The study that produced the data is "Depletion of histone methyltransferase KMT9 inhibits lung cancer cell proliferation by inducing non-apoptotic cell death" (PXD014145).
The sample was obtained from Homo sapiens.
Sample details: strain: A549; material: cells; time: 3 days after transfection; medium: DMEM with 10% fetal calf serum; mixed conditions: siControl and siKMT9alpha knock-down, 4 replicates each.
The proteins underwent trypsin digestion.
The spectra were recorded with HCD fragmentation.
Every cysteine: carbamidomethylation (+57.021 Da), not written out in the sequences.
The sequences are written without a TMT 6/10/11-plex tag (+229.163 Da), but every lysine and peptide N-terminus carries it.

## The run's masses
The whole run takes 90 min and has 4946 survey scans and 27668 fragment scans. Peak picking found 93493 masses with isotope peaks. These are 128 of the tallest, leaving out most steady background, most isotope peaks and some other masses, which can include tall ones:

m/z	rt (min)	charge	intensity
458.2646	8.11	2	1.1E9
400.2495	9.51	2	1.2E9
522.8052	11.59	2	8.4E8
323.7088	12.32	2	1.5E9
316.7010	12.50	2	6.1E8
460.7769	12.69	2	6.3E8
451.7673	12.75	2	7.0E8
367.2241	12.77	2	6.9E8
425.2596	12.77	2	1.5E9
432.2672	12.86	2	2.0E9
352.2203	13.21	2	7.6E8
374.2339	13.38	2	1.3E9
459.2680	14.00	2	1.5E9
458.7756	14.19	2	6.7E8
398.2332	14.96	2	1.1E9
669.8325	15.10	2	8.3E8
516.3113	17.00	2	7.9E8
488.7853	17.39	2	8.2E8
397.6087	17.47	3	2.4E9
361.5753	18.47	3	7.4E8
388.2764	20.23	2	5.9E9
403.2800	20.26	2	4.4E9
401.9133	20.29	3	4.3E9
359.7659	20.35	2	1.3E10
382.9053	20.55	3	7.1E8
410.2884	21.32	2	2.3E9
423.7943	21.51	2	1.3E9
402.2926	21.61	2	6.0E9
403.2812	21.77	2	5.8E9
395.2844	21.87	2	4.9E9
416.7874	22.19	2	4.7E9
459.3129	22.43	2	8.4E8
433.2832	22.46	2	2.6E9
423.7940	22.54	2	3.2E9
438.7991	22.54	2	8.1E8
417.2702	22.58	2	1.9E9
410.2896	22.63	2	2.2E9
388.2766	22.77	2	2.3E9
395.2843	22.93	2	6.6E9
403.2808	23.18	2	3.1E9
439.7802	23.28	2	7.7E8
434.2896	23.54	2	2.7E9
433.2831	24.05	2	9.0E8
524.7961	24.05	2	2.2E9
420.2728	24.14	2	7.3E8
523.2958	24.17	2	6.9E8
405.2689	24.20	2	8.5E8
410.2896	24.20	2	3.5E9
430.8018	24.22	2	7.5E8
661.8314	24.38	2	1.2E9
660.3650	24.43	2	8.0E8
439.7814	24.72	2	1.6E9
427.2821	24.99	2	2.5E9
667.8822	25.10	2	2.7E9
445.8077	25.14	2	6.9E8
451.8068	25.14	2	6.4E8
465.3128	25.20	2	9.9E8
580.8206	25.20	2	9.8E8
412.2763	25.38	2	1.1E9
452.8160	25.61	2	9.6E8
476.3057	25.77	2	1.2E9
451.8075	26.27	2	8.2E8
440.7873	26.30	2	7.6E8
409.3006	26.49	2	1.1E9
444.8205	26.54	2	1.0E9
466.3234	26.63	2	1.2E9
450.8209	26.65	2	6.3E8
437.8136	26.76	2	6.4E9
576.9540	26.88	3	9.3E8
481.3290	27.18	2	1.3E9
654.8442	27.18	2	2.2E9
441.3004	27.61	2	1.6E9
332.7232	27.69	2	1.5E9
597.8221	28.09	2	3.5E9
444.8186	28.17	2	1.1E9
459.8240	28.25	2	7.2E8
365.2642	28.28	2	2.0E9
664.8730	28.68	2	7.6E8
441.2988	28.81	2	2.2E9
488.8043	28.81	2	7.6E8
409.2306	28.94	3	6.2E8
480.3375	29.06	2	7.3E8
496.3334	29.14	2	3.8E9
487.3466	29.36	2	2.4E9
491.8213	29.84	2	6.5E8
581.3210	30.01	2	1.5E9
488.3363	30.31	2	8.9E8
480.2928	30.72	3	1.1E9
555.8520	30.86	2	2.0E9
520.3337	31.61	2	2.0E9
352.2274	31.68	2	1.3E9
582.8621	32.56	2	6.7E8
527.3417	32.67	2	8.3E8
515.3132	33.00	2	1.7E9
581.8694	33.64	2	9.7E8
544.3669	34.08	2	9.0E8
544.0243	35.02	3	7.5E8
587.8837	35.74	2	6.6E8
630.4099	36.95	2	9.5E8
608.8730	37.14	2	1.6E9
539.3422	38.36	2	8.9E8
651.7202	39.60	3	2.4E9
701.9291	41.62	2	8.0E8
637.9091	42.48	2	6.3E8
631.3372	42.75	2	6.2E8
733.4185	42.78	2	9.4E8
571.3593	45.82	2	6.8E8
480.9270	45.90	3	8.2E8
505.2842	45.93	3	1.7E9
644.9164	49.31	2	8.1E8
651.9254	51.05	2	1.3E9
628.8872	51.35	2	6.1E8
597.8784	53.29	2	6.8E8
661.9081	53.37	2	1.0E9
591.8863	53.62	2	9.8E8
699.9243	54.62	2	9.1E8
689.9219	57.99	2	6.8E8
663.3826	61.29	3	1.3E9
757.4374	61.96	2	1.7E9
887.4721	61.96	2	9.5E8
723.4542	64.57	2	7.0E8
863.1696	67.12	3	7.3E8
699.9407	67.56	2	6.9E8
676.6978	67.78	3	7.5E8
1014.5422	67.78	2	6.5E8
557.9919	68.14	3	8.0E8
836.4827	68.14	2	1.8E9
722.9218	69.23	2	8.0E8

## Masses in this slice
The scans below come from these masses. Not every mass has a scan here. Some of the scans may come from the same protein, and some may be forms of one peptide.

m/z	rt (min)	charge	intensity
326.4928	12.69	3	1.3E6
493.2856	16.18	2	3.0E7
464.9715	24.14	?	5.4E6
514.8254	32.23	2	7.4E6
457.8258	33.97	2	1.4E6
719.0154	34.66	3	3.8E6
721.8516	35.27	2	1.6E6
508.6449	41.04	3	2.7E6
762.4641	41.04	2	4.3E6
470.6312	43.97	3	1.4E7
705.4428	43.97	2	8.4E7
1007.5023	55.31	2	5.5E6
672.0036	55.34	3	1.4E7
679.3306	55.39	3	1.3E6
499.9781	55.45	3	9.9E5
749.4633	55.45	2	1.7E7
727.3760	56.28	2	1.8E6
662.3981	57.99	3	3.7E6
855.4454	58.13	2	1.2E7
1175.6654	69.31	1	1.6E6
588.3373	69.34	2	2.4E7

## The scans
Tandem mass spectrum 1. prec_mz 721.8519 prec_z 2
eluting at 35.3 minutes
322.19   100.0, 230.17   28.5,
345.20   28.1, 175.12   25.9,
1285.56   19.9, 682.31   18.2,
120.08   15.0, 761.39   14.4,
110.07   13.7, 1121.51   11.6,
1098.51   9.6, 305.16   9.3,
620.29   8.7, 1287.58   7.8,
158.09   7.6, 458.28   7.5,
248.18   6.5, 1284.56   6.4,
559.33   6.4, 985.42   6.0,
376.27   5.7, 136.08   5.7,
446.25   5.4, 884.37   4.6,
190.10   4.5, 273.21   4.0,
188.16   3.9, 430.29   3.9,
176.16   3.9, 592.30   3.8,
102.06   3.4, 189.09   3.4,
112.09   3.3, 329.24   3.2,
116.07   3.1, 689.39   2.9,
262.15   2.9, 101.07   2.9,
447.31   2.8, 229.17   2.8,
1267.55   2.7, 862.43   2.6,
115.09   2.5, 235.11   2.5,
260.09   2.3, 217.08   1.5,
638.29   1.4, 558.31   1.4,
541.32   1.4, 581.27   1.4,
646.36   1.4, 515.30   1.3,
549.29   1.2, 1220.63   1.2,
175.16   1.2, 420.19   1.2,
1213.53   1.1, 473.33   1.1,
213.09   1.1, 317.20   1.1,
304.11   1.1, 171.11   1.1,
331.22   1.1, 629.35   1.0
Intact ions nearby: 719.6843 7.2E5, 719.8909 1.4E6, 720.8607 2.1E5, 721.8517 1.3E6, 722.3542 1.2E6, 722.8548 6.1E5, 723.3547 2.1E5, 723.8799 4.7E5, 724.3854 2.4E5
What each peak is: immonium R-NH3 at 112.09, immonium F at 120.08, y1-NH3 at 158.09, y1 at 175.12, internal TS at 189.09, internal DT at 217.08, cleaved tag at 230.17, internal SGD at 260.09, internal TSD at 304.11, y2-NH3 at 305.16, a1 at 317.20, y2 at 322.19, b1 at 345.20, y3-NH3 at 420.19, a2 at 430.29, b2 at 458.28, b3-H2O at 541.32, b3 at 559.33, y5 at 581.27, b4 at 646.36, y6 at 682.31, b5 at 761.39, b6 at 862.43, y8 at 884.37, y9 at 985.42, y10 at 1098.51, b9 at 1121.51
Call: DITSDTSGDFR - almost certain

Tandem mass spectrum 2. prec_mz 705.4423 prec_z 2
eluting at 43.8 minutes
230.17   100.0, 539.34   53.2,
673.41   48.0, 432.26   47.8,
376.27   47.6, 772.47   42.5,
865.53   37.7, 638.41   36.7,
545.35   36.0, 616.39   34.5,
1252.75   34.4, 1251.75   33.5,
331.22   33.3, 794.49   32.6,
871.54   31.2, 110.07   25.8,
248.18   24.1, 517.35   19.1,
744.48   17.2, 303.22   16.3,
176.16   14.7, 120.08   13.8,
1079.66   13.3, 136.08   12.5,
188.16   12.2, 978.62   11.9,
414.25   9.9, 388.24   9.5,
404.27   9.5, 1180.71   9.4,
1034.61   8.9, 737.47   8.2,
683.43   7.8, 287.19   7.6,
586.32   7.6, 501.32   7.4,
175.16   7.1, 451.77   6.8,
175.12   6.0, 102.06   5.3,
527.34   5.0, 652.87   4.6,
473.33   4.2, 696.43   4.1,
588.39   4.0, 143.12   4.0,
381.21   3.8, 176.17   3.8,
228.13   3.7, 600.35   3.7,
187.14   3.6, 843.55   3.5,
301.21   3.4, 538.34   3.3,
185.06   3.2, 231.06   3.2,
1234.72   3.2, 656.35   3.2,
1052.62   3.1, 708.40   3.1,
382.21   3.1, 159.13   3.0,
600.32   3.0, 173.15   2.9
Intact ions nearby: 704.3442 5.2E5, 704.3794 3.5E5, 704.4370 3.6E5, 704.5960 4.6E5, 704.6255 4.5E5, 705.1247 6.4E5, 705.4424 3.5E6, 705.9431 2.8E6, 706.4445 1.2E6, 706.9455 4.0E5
What each peak is: immonium Y at 136.08, internal LN at 228.13, cleaved tag at 230.17, a1 at 303.22, b1 at 331.22, y1 at 376.27, a2 at 404.27, b2-H2O at 414.25, b2 at 432.26, a3 at 517.35, b3-H2O at 527.34, y2 at 539.34, b3 at 545.35, y3 at 638.41, parent-H2O++ at 696.43, a5 at 744.48, b5 at 772.47, a6 at 843.55, y5 at 865.53, b6 at 871.54, y6 at 978.62, b7 at 1034.61, y7 at 1079.66
Call: TTILNVYK - more likely than not

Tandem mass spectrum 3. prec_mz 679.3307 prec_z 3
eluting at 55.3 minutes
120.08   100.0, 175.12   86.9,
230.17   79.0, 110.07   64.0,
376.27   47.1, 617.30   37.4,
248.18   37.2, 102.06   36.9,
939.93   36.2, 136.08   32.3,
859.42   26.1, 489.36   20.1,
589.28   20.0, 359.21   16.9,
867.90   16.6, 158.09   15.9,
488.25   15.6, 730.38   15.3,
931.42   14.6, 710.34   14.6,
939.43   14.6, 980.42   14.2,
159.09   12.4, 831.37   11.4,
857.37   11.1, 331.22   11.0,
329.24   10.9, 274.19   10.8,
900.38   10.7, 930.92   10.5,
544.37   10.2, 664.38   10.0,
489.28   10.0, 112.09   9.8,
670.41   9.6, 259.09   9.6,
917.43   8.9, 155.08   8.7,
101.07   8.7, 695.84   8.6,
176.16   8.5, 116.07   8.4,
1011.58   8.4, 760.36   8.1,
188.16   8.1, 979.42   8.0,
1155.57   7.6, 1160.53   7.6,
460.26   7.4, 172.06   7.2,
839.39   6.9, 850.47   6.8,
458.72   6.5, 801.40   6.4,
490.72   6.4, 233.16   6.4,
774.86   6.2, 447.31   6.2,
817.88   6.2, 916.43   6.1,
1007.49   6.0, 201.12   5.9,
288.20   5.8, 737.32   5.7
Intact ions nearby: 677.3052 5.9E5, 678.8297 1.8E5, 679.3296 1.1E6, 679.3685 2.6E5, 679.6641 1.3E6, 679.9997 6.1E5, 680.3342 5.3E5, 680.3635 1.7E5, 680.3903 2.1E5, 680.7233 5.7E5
What each peak is: immonium E at 102.06, immonium R-NH3 at 112.09, immonium F at 120.08, immonium Y at 136.08, y1-NH3 at 158.09, y1 at 175.12, internal TV at 201.12, cleaved tag at 230.17, internal EE at 259.09, y2 at 274.19, a1 at 331.22, b1 at 359.21, a2 at 460.26, b2 at 488.25, y4 at 489.28, y9++ at 589.28, b3 at 617.30, y11++ at 710.34, b4 at 730.38, y6-NH3 at 737.32, y12++ at 774.86, y13++ at 839.39, b5 at 859.42, y7-NH3 at 900.38, y9-NH3 at 1160.53
Call: EEEIEFLYNENTVR + a sodium ion in place of a proton (+21.982 Da) (site open) - highly likely

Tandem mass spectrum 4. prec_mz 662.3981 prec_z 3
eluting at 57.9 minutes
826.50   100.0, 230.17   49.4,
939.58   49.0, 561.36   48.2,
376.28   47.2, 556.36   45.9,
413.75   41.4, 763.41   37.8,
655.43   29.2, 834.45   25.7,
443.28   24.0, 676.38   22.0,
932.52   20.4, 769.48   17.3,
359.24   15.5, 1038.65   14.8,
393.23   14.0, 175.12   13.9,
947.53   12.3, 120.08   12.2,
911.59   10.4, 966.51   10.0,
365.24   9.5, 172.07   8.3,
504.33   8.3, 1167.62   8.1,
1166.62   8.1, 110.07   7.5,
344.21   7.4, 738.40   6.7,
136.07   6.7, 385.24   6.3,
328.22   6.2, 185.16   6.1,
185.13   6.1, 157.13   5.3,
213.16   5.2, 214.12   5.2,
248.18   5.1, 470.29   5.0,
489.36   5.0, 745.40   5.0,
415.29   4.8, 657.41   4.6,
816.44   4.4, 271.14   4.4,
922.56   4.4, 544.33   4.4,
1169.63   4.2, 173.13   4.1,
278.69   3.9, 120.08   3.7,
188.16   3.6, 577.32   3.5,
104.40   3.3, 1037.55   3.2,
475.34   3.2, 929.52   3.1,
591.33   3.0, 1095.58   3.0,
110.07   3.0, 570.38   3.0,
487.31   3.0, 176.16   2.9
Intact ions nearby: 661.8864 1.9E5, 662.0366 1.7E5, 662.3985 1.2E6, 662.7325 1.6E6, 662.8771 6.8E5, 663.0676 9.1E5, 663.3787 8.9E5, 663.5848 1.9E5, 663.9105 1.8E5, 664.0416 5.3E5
What each peak is: cleaved tag at 230.17, internal VNG at 271.14, b1 at 344.21, y1 at 376.28, a2 at 415.29, b2 at 443.28, y2-NH3 at 487.31, y2 at 504.33, y3-NH3 at 544.33, b3 at 556.36, y3 at 561.36, b4 at 655.43, y4 at 676.38, y5-H2O at 745.40, y5 at 763.41, b5 at 769.48, y6-H2O at 816.44, b6 at 826.50, y6 at 834.45, a7 at 911.59, b7-NH3 at 922.56, y7-H2O at 929.52, b7 at 939.58, y7 at 947.53, b8 at 1038.65
Call: NVIVNGLVLASDGQK - almost certain

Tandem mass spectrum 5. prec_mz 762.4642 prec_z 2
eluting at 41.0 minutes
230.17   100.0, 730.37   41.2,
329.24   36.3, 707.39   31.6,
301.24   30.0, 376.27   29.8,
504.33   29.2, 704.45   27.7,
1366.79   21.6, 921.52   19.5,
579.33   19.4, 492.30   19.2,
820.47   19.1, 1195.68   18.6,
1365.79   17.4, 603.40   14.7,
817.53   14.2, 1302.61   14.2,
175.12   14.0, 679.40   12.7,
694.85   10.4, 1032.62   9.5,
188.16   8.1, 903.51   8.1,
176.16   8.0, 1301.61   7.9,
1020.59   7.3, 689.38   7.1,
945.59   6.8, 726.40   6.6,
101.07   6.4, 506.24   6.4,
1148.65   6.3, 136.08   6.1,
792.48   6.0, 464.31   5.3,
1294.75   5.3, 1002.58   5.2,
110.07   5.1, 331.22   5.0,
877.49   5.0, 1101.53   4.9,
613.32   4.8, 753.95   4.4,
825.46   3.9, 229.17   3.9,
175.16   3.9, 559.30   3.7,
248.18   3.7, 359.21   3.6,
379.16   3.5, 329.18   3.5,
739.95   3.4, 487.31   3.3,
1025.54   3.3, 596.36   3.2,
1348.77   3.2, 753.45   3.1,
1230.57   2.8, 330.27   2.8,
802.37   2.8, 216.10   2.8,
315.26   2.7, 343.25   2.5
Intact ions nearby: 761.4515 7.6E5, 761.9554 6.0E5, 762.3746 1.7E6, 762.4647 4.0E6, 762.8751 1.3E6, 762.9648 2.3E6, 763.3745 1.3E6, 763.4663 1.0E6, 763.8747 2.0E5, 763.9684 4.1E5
What each peak is: immonium Q at 101.07, immonium Y at 136.08, internal SQ at 216.10, cleaved tag at 230.17, a1 at 301.24, internal SQI at 329.18, b1 at 329.24, y1 at 376.27, internal YSQ at 379.16, a2 at 464.31, y2-NH3 at 487.31, b2 at 492.30, y2 at 504.33, b3 at 579.33, y3 at 603.40, a4 at 679.40, b4-H2O at 689.38, y4 at 704.45, b4 at 707.39, parent-H2O++ at 753.45, parent-NH3++ at 753.95, a5 at 792.48, y5 at 817.53, b5 at 820.47, b6-H2O at 903.51, b6 at 921.52, y6 at 945.59, b7-H2O at 1002.58, b7 at 1020.59, y7 at 1032.62, b8 at 1148.65, y8 at 1195.68
Call: VYSQITVQK - almost certain

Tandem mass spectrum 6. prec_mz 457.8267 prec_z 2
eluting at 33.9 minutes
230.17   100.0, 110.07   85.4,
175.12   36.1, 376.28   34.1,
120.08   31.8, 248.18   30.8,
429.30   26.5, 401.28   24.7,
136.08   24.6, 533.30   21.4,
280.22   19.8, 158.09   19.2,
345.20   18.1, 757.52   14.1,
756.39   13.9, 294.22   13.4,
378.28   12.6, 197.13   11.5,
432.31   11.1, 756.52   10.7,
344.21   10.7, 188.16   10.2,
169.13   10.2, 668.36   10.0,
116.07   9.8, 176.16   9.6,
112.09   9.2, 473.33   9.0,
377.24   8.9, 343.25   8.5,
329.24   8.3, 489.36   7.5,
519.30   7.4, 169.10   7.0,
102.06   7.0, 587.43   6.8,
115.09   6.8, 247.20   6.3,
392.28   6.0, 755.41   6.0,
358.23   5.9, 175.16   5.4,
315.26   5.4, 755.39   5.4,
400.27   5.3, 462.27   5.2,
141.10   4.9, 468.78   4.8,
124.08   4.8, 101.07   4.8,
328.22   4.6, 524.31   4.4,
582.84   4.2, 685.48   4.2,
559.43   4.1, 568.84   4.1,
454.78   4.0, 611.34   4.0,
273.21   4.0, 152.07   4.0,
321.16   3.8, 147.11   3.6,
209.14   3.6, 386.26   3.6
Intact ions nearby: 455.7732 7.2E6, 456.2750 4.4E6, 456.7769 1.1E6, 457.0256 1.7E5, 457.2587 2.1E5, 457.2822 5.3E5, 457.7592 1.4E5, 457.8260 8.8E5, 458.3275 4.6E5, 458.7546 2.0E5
What each peak is: nothing assigned
Call: unidentified

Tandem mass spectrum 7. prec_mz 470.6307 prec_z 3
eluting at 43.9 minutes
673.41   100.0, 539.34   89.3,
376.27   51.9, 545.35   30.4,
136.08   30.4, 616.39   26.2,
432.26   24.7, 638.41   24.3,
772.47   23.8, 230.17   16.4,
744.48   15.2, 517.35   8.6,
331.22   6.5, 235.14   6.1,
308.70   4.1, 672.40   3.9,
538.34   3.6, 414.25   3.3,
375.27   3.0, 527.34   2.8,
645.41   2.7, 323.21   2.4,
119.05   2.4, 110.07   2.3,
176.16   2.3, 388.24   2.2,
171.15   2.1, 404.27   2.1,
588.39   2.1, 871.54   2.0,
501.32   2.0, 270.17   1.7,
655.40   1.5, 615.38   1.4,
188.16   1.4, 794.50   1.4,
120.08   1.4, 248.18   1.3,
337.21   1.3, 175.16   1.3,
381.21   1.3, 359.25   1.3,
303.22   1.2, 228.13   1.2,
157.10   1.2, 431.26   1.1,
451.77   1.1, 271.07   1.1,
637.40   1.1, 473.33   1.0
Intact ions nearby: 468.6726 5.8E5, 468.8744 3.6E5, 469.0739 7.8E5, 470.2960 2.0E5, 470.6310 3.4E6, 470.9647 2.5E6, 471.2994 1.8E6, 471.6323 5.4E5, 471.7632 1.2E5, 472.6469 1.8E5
What each peak is: immonium Y at 136.08, internal LN at 228.13, cleaved tag at 230.17, y2++ at 270.17, a1 at 303.22, b1 at 331.22, y1-NH3 at 359.25, y1 at 376.27, a3 at 517.35, b3-H2O at 527.34, y2 at 539.34, b3 at 545.35, y3 at 638.41, a5 at 744.48, b5 at 772.47, b6 at 871.54
Call: TITLNVYK - highly likely; or TTILNVYK - less likely

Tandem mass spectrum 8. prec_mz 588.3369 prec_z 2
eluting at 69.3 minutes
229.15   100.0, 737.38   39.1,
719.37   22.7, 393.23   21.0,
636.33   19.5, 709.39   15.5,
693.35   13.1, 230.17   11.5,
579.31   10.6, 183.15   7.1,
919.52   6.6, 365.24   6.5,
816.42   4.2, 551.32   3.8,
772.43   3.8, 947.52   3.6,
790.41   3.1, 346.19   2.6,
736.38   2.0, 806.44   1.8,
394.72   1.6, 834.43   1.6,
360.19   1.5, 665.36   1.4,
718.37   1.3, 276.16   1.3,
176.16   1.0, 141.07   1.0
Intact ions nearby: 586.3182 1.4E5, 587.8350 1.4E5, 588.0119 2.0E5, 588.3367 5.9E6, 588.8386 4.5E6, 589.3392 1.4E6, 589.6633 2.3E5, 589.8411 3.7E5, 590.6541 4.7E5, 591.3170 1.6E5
What each peak is: y2 at 229.15, cleaved tag at 230.17, a1 at 365.24, b1 at 393.23, a2 at 551.32, b2 at 579.31, b3 at 636.33, a4 at 709.39, b4-H2O at 719.37, b4 at 737.38, a5 at 806.44, b5-H2O at 816.42, b5 at 834.43, a6 at 919.52, b6 at 947.52
Call: YWGTPIPL - highly likely; or YWGTPIPI - less likely

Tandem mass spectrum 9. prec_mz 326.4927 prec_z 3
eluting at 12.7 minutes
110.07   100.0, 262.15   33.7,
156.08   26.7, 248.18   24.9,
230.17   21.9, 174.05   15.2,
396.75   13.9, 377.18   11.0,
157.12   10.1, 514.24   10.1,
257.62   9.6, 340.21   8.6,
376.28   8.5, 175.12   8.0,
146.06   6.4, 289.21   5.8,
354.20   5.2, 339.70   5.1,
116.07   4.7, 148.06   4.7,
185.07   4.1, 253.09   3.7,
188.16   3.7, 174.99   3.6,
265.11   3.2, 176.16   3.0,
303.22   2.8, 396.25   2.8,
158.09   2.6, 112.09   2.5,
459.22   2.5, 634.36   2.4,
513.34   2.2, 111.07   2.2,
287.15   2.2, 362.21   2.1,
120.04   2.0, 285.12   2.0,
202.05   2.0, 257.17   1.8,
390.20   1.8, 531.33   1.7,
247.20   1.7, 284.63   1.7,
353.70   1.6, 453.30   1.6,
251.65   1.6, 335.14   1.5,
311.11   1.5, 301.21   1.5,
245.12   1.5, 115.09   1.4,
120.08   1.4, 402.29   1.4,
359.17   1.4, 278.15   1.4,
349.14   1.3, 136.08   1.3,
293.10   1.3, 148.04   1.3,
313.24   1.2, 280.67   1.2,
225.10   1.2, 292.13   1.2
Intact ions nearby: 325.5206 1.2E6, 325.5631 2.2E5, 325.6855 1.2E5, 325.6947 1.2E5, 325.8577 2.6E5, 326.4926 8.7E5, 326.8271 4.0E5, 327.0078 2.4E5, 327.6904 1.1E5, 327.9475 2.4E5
What each peak is: nothing assigned
Call: no reliable match

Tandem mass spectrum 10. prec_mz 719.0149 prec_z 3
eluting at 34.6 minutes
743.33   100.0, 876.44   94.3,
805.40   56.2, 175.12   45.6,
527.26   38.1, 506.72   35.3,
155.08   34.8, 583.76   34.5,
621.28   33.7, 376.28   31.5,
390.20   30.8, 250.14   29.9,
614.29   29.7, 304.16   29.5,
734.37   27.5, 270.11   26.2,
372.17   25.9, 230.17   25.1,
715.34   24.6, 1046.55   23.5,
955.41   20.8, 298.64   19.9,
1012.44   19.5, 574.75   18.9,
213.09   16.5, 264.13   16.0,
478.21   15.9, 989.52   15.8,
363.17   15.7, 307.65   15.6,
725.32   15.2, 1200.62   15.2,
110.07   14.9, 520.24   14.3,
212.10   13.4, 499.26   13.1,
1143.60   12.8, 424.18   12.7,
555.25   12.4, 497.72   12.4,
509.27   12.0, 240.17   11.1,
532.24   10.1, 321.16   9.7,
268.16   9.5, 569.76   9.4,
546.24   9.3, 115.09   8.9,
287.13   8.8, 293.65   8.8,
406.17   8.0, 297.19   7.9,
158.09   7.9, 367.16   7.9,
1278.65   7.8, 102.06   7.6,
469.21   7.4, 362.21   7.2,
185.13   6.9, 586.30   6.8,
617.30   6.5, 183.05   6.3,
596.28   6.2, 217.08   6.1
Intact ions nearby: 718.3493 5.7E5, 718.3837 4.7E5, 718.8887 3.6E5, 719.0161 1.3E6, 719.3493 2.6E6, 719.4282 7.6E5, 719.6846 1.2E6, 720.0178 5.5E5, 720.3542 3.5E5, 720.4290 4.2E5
What each peak is: immonium E at 102.06, immonium H at 110.07, internal GP at 155.08, y1-NH3 at 158.09, y1 at 175.12, internal IA at 185.13, internal GPG at 212.10, internal PD at 213.09, internal SE at 217.08, cleaved tag at 230.17, b2++ at 264.13, internal PGI at 268.16, internal PDG at 270.11, y2-NH3 at 287.13, b3-H2O++ at 298.64, y2 at 304.16, b3++ at 307.65, a1 at 362.21, b4-H2O++ at 363.17, internal PDGP at 367.16, b4++ at 372.17, b1 at 390.20, internal PDGPG at 424.18, b6-H2O++ at 469.21, b6++ at 478.21, b7-H2O++ at 497.72, a2 at 499.26, b7++ at 506.72, y4 at 520.24, b2 at 527.26, b8-H2O++ at 546.24, b8++ at 555.25, b9-H2O++ at 574.75, b9++ at 583.76, a3 at 586.30, b3-H2O at 596.28, b3 at 614.29, y5 at 621.28, a4 at 715.34, b4-H2O at 725.32, y6 at 734.37, b4 at 743.33, y7 at 805.40, y8 at 876.44, b6 at 955.41, y9 at 989.52, b7 at 1012.44, y10 at 1046.55, y11 at 1143.60, y12 at 1200.62
Call: CHSEPDGPGIAALTSEER - almost certain

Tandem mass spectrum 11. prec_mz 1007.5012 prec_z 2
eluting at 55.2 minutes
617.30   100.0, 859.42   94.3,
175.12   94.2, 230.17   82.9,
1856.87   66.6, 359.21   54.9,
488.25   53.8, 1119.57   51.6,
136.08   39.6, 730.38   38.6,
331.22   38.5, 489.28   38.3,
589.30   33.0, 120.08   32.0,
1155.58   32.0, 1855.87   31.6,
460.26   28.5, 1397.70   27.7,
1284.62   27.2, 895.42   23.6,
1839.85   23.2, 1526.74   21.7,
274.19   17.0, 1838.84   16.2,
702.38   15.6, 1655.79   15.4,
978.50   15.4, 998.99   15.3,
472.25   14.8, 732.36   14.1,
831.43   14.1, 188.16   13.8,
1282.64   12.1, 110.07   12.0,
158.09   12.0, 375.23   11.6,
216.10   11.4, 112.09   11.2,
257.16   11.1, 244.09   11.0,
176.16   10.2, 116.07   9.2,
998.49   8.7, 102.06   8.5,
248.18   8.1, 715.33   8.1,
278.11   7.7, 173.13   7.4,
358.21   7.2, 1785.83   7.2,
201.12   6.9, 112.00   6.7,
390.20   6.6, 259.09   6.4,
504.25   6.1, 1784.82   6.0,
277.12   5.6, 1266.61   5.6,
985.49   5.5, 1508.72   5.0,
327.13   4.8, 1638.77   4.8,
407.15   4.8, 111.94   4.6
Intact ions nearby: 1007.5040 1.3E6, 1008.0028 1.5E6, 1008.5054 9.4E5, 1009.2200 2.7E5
Against scan 3, this peptide measures about 21.98 Da lighter. The peaks in common include scan 3's b1, b2, b3, b4, b5, y1, y2 and y4.
What each peak is: immonium E at 102.06, immonium R-NH3 at 112.09, immonium F at 120.08, immonium Y at 136.08, y1-NH3 at 158.09, internal TV-CO at 173.13, y1 at 175.12, internal TV at 201.12, internal NT at 216.10, cleaved tag at 230.17, internal NE at 244.09, y2-NH3 at 257.16, internal EE at 259.09, y2 at 274.19, internal EF at 277.12, internal YN at 278.11, a1 at 331.22, y3-NH3 at 358.21, b1 at 359.21, y3 at 375.23, internal IEF at 390.20, internal YNE at 407.15, a2 at 460.26, y4-NH3 at 472.25, b2 at 488.25, y4 at 489.28, a3 at 589.30, b3 at 617.30, a4 at 702.38, y6-NH3 at 715.33, b4 at 730.38, y6 at 732.36, a5 at 831.43, b5 at 859.42, y7 at 895.42, parent-H2O++ at 998.49, parent-NH3++ at 998.99, b7 at 1119.57, y9 at 1155.58, y10-H2O at 1266.61, b8 at 1282.64, y10 at 1284.62, y11 at 1397.70, y12 at 1526.74, y13-NH3 at 1638.77, y13 at 1655.79
Call: EEEIEFLYNENTVR - almost certain

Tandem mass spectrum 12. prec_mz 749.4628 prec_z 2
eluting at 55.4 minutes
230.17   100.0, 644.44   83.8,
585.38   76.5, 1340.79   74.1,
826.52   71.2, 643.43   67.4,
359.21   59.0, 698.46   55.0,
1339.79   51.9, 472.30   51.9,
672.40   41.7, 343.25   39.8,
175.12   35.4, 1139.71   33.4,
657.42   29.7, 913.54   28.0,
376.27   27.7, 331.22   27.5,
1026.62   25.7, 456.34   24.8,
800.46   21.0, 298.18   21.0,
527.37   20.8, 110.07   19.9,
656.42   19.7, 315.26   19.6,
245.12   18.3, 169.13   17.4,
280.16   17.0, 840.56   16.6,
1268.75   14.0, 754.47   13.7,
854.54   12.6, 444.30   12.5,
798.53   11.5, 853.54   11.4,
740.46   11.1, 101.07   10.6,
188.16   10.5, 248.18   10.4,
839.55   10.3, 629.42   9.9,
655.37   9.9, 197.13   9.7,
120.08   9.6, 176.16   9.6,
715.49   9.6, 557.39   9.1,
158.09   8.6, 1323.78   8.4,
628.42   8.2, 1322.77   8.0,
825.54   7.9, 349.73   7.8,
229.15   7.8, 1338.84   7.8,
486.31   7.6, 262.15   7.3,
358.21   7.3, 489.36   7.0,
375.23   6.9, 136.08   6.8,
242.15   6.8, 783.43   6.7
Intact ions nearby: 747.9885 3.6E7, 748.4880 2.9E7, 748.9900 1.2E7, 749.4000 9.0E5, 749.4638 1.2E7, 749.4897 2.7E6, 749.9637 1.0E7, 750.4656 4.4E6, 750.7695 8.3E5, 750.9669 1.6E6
What each peak is: immonium Q at 101.07, y1-NH3 at 158.09, internal PV-CO at 169.13, y1 at 175.12, internal PV at 197.13, cleaved tag at 230.17, internal LQ at 242.15, y2-NH3 at 245.12, y2 at 262.15, internal PVT-H2O at 280.16, internal PVT at 298.18, a1 at 331.22, y3-NH3 at 358.21, b1 at 359.21, y3 at 375.23, a2 at 444.30, b2 at 472.30, a3 at 557.39, b3 at 585.38, y6-NH3 at 655.37, y6 at 672.40, b4 at 698.46, parent-H2O++ at 740.46, y7-NH3 at 783.43, a5 at 798.53, y7 at 800.46, b5 at 826.52, y8 at 913.54, y9 at 1026.62, y10 at 1139.71
Call: ELLLQPVTISR - almost certain
Likely interfering peptide: LLAEPVPGIK (2+), giving y1 at 376.27, b2 at 456.34, y2 at 489.36, b3 at 527.37, y4 at 643.43, b4 at 656.42, y6 at 839.55

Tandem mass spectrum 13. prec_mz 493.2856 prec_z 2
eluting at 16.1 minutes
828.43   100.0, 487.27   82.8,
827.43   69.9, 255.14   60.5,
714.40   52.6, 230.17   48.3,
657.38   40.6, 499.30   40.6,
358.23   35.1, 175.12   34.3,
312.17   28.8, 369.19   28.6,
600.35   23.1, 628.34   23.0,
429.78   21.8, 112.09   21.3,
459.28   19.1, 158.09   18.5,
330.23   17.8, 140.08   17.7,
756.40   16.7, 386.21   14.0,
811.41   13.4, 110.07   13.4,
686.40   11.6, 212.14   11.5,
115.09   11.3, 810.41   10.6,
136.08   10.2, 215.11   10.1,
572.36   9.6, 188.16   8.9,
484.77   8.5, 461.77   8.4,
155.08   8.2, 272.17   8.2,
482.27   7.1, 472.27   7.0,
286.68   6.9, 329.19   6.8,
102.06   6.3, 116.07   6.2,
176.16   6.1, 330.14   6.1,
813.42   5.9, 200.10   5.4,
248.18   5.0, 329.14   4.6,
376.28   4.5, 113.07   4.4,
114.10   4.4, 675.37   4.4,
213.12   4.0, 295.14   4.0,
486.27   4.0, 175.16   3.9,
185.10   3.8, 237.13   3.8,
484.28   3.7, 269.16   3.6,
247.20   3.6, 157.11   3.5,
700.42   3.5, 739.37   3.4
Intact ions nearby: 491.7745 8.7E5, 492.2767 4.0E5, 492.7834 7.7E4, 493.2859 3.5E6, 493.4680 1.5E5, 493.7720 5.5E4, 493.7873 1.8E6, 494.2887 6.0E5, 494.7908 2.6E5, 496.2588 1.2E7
What each peak is: immonium E at 102.06, immonium R-NH3 at 112.09, internal GP at 155.08, y1-H2O at 157.11, y1-NH3 at 158.09, y1 at 175.12, cleaved tag at 230.17, y2-NH3 at 255.14, y2 at 272.17, y3-NH3 at 312.17, y3 at 329.19, a1 at 330.23, b1 at 358.23, y4-NH3 at 369.19, y4 at 386.21, a2 at 459.28, y5-NH3 at 482.27, parent-H2O++ at 484.28, parent-NH3++ at 484.77, b2 at 487.27, y5 at 499.30, a3 at 572.36, b3 at 600.35, y6 at 628.34, b4 at 657.38, a5 at 686.40, b5 at 714.40
Call: QEIGGPR - almost certain

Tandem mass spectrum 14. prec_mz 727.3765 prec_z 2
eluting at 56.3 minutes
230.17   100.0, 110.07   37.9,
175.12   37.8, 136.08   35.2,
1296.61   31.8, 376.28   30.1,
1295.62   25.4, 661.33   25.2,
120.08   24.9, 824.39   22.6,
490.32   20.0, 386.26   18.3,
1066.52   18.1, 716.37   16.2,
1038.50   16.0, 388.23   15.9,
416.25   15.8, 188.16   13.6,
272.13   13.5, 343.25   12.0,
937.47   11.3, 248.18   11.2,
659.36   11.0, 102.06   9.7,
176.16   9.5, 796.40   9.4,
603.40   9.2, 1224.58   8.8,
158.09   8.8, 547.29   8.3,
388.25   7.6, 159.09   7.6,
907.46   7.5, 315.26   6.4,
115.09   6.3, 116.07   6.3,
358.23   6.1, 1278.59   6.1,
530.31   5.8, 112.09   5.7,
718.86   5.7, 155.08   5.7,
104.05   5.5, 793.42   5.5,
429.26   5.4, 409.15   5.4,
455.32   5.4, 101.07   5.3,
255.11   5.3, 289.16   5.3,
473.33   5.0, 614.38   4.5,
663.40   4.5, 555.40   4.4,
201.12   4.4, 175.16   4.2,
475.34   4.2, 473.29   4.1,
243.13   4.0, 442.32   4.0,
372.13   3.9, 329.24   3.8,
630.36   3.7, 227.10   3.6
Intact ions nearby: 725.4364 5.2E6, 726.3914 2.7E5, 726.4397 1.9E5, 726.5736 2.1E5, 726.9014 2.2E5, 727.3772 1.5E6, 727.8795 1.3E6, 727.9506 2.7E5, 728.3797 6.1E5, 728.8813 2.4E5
What each peak is: immonium E at 102.06, immonium M at 104.05, immonium R-NH3 at 112.09, immonium Y at 136.08, y1-NH3 at 158.09, immonium W at 159.09, y1 at 175.12, cleaved tag at 230.17, y2-NH3 at 272.13, y2 at 289.16, y3 at 388.23, a1 at 388.25, internal MNY at 409.15, b1 at 416.25, b2 at 547.29, y5 at 630.36, b3 at 661.33, parent-NH3++ at 718.86, y6 at 793.42, a4 at 796.40, b4 at 824.39, y7 at 907.46, b5 at 937.47, y8 at 1038.50, b6 at 1066.52
Call: WMNYLEVNR - almost certain

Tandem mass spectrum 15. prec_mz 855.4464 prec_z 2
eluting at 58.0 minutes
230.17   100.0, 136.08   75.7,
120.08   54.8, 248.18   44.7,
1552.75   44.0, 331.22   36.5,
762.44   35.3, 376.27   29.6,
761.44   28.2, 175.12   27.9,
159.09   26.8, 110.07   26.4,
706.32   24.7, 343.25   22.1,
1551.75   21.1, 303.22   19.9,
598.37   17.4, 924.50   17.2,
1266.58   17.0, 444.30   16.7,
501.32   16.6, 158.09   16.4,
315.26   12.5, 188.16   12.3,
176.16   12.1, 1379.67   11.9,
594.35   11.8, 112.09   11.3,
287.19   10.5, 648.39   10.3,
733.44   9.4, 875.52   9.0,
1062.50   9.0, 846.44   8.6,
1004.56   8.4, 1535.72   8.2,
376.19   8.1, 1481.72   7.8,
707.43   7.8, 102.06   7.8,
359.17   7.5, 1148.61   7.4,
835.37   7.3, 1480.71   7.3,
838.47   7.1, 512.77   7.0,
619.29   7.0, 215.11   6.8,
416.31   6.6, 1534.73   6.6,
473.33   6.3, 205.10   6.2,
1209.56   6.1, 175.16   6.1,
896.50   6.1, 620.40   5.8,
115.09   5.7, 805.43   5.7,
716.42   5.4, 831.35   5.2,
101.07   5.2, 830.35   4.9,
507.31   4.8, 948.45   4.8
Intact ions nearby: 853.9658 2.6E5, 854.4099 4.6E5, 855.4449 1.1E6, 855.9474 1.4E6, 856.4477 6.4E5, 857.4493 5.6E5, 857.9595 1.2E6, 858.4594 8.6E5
What each peak is: immonium E at 102.06, immonium R-NH3 at 112.09, immonium F at 120.08, y1-NH3 at 158.09, immonium W at 159.09, y1 at 175.12, y2-NH3 at 215.11, cleaved tag at 230.17, a1 at 303.22, b1 at 331.22, y4-NH3 at 359.17, y4 at 376.19, a2 at 416.31, b2 at 444.30, a3 at 473.33, b3 at 501.32, y6 at 619.29, a4 at 620.40, b4 at 648.39, y7 at 706.32, b5 at 762.44, y8 at 835.37, parent-H2O++ at 846.44, b6 at 875.52, y9 at 948.45, b7 at 1004.56, y10 at 1062.50, b9 at 1148.61, y11 at 1209.56, y12 at 1266.58, y13 at 1379.67
Call: TLGFNLESGWGSGR - almost certain

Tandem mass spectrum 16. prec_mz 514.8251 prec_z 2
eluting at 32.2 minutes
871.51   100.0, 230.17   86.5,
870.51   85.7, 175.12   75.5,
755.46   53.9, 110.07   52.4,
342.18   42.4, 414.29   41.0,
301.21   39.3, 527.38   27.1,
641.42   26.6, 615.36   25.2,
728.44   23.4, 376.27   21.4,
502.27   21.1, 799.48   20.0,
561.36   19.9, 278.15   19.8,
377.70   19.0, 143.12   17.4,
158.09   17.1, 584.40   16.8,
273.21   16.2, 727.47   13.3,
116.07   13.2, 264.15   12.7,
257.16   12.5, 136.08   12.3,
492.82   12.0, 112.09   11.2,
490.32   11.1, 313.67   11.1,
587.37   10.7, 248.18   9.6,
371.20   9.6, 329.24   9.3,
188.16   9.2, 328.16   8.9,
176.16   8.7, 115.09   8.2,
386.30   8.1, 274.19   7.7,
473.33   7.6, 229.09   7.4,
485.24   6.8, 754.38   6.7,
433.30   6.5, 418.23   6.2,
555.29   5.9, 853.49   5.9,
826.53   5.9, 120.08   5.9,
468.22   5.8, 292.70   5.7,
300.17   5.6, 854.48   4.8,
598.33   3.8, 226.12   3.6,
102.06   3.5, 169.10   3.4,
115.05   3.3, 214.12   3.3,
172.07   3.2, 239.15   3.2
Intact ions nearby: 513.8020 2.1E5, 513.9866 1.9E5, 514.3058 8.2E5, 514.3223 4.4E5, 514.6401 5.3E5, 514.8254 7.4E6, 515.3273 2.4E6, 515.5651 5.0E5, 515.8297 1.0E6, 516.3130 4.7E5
What each peak is: immonium R-NH3 at 112.09, y1-NH3 at 158.09, y1 at 175.12, internal GGN at 229.09, cleaved tag at 230.17, y2-NH3 at 257.16, a1 at 273.21, y2 at 274.19, b1 at 301.21, internal GGNV at 328.16, internal LGGN at 342.18, y3-NH3 at 371.20, a2 at 386.30, b2 at 414.29, y5-NH3 at 485.24, y5 at 502.27, b3 at 527.38, b4 at 584.40, y6-NH3 at 598.33, y6 at 615.36, b5 at 641.42, a6 at 727.47, y7 at 728.44, b6 at 755.46
Call: ALLGGNVR - almost certain

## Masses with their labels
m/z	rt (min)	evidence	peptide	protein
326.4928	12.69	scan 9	unknown	-
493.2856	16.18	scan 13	QEIGGPR	GLA
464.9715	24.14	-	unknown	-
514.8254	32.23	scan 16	ALLGGNVR	ACSL4
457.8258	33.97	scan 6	unknown	-
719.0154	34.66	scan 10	CHSEPDGPGIAALTSEER	CROT
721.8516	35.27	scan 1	DITSDTSGDFR	ANXA1
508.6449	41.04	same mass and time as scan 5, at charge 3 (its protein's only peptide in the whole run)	VYSQITVQK	EPS8 (rests on one peptide)
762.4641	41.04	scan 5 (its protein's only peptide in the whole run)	VYSQITVQK	EPS8 (rests on one peptide)
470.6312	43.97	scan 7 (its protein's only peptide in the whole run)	TITLNVYK	CLEC16A (rests on one peptide)
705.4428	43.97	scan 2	TTILNVYK (uncertain)	-
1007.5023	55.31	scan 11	EEEIEFLYNENTVR	IARS1
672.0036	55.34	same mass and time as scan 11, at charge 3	EEEIEFLYNENTVR	IARS1
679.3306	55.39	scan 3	EEEIEFLYNENTVR with a sodium ion in place of a proton (+21.982 Da); the site is not settled	IARS1
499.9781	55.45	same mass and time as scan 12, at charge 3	ELLLQPVTISR	ARPC4
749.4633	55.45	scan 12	ELLLQPVTISR	ARPC4
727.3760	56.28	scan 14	WMNYLEVNR	ACSL4
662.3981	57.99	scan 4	NVIVNGLVLASDGQK	IARS1
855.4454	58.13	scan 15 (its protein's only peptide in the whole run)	TLGFNLESGWGSGR	HLTF (rests on one peptide)
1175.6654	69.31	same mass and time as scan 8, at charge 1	YWGTPIPL	IARS1 (or a close relative)
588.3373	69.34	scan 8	YWGTPIPL	IARS1 (or a close relative)

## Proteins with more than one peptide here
- Scans 3, 4, 8 and 11: 3 peptides of Isoleucine--tRNA ligase, cytoplasmic (IARS1, P41252). These scans cover residues 462-469, 586-600 and 673-686 of its 1262 residues. 1 of the peptides could also come from a close relative.
- Scans 14 and 16: 2 peptides of Long-chain-fatty-acid--CoA ligase 4 (ACSL4, O60488). These scans cover residues 125-133 and 430-437 of its 711 residues.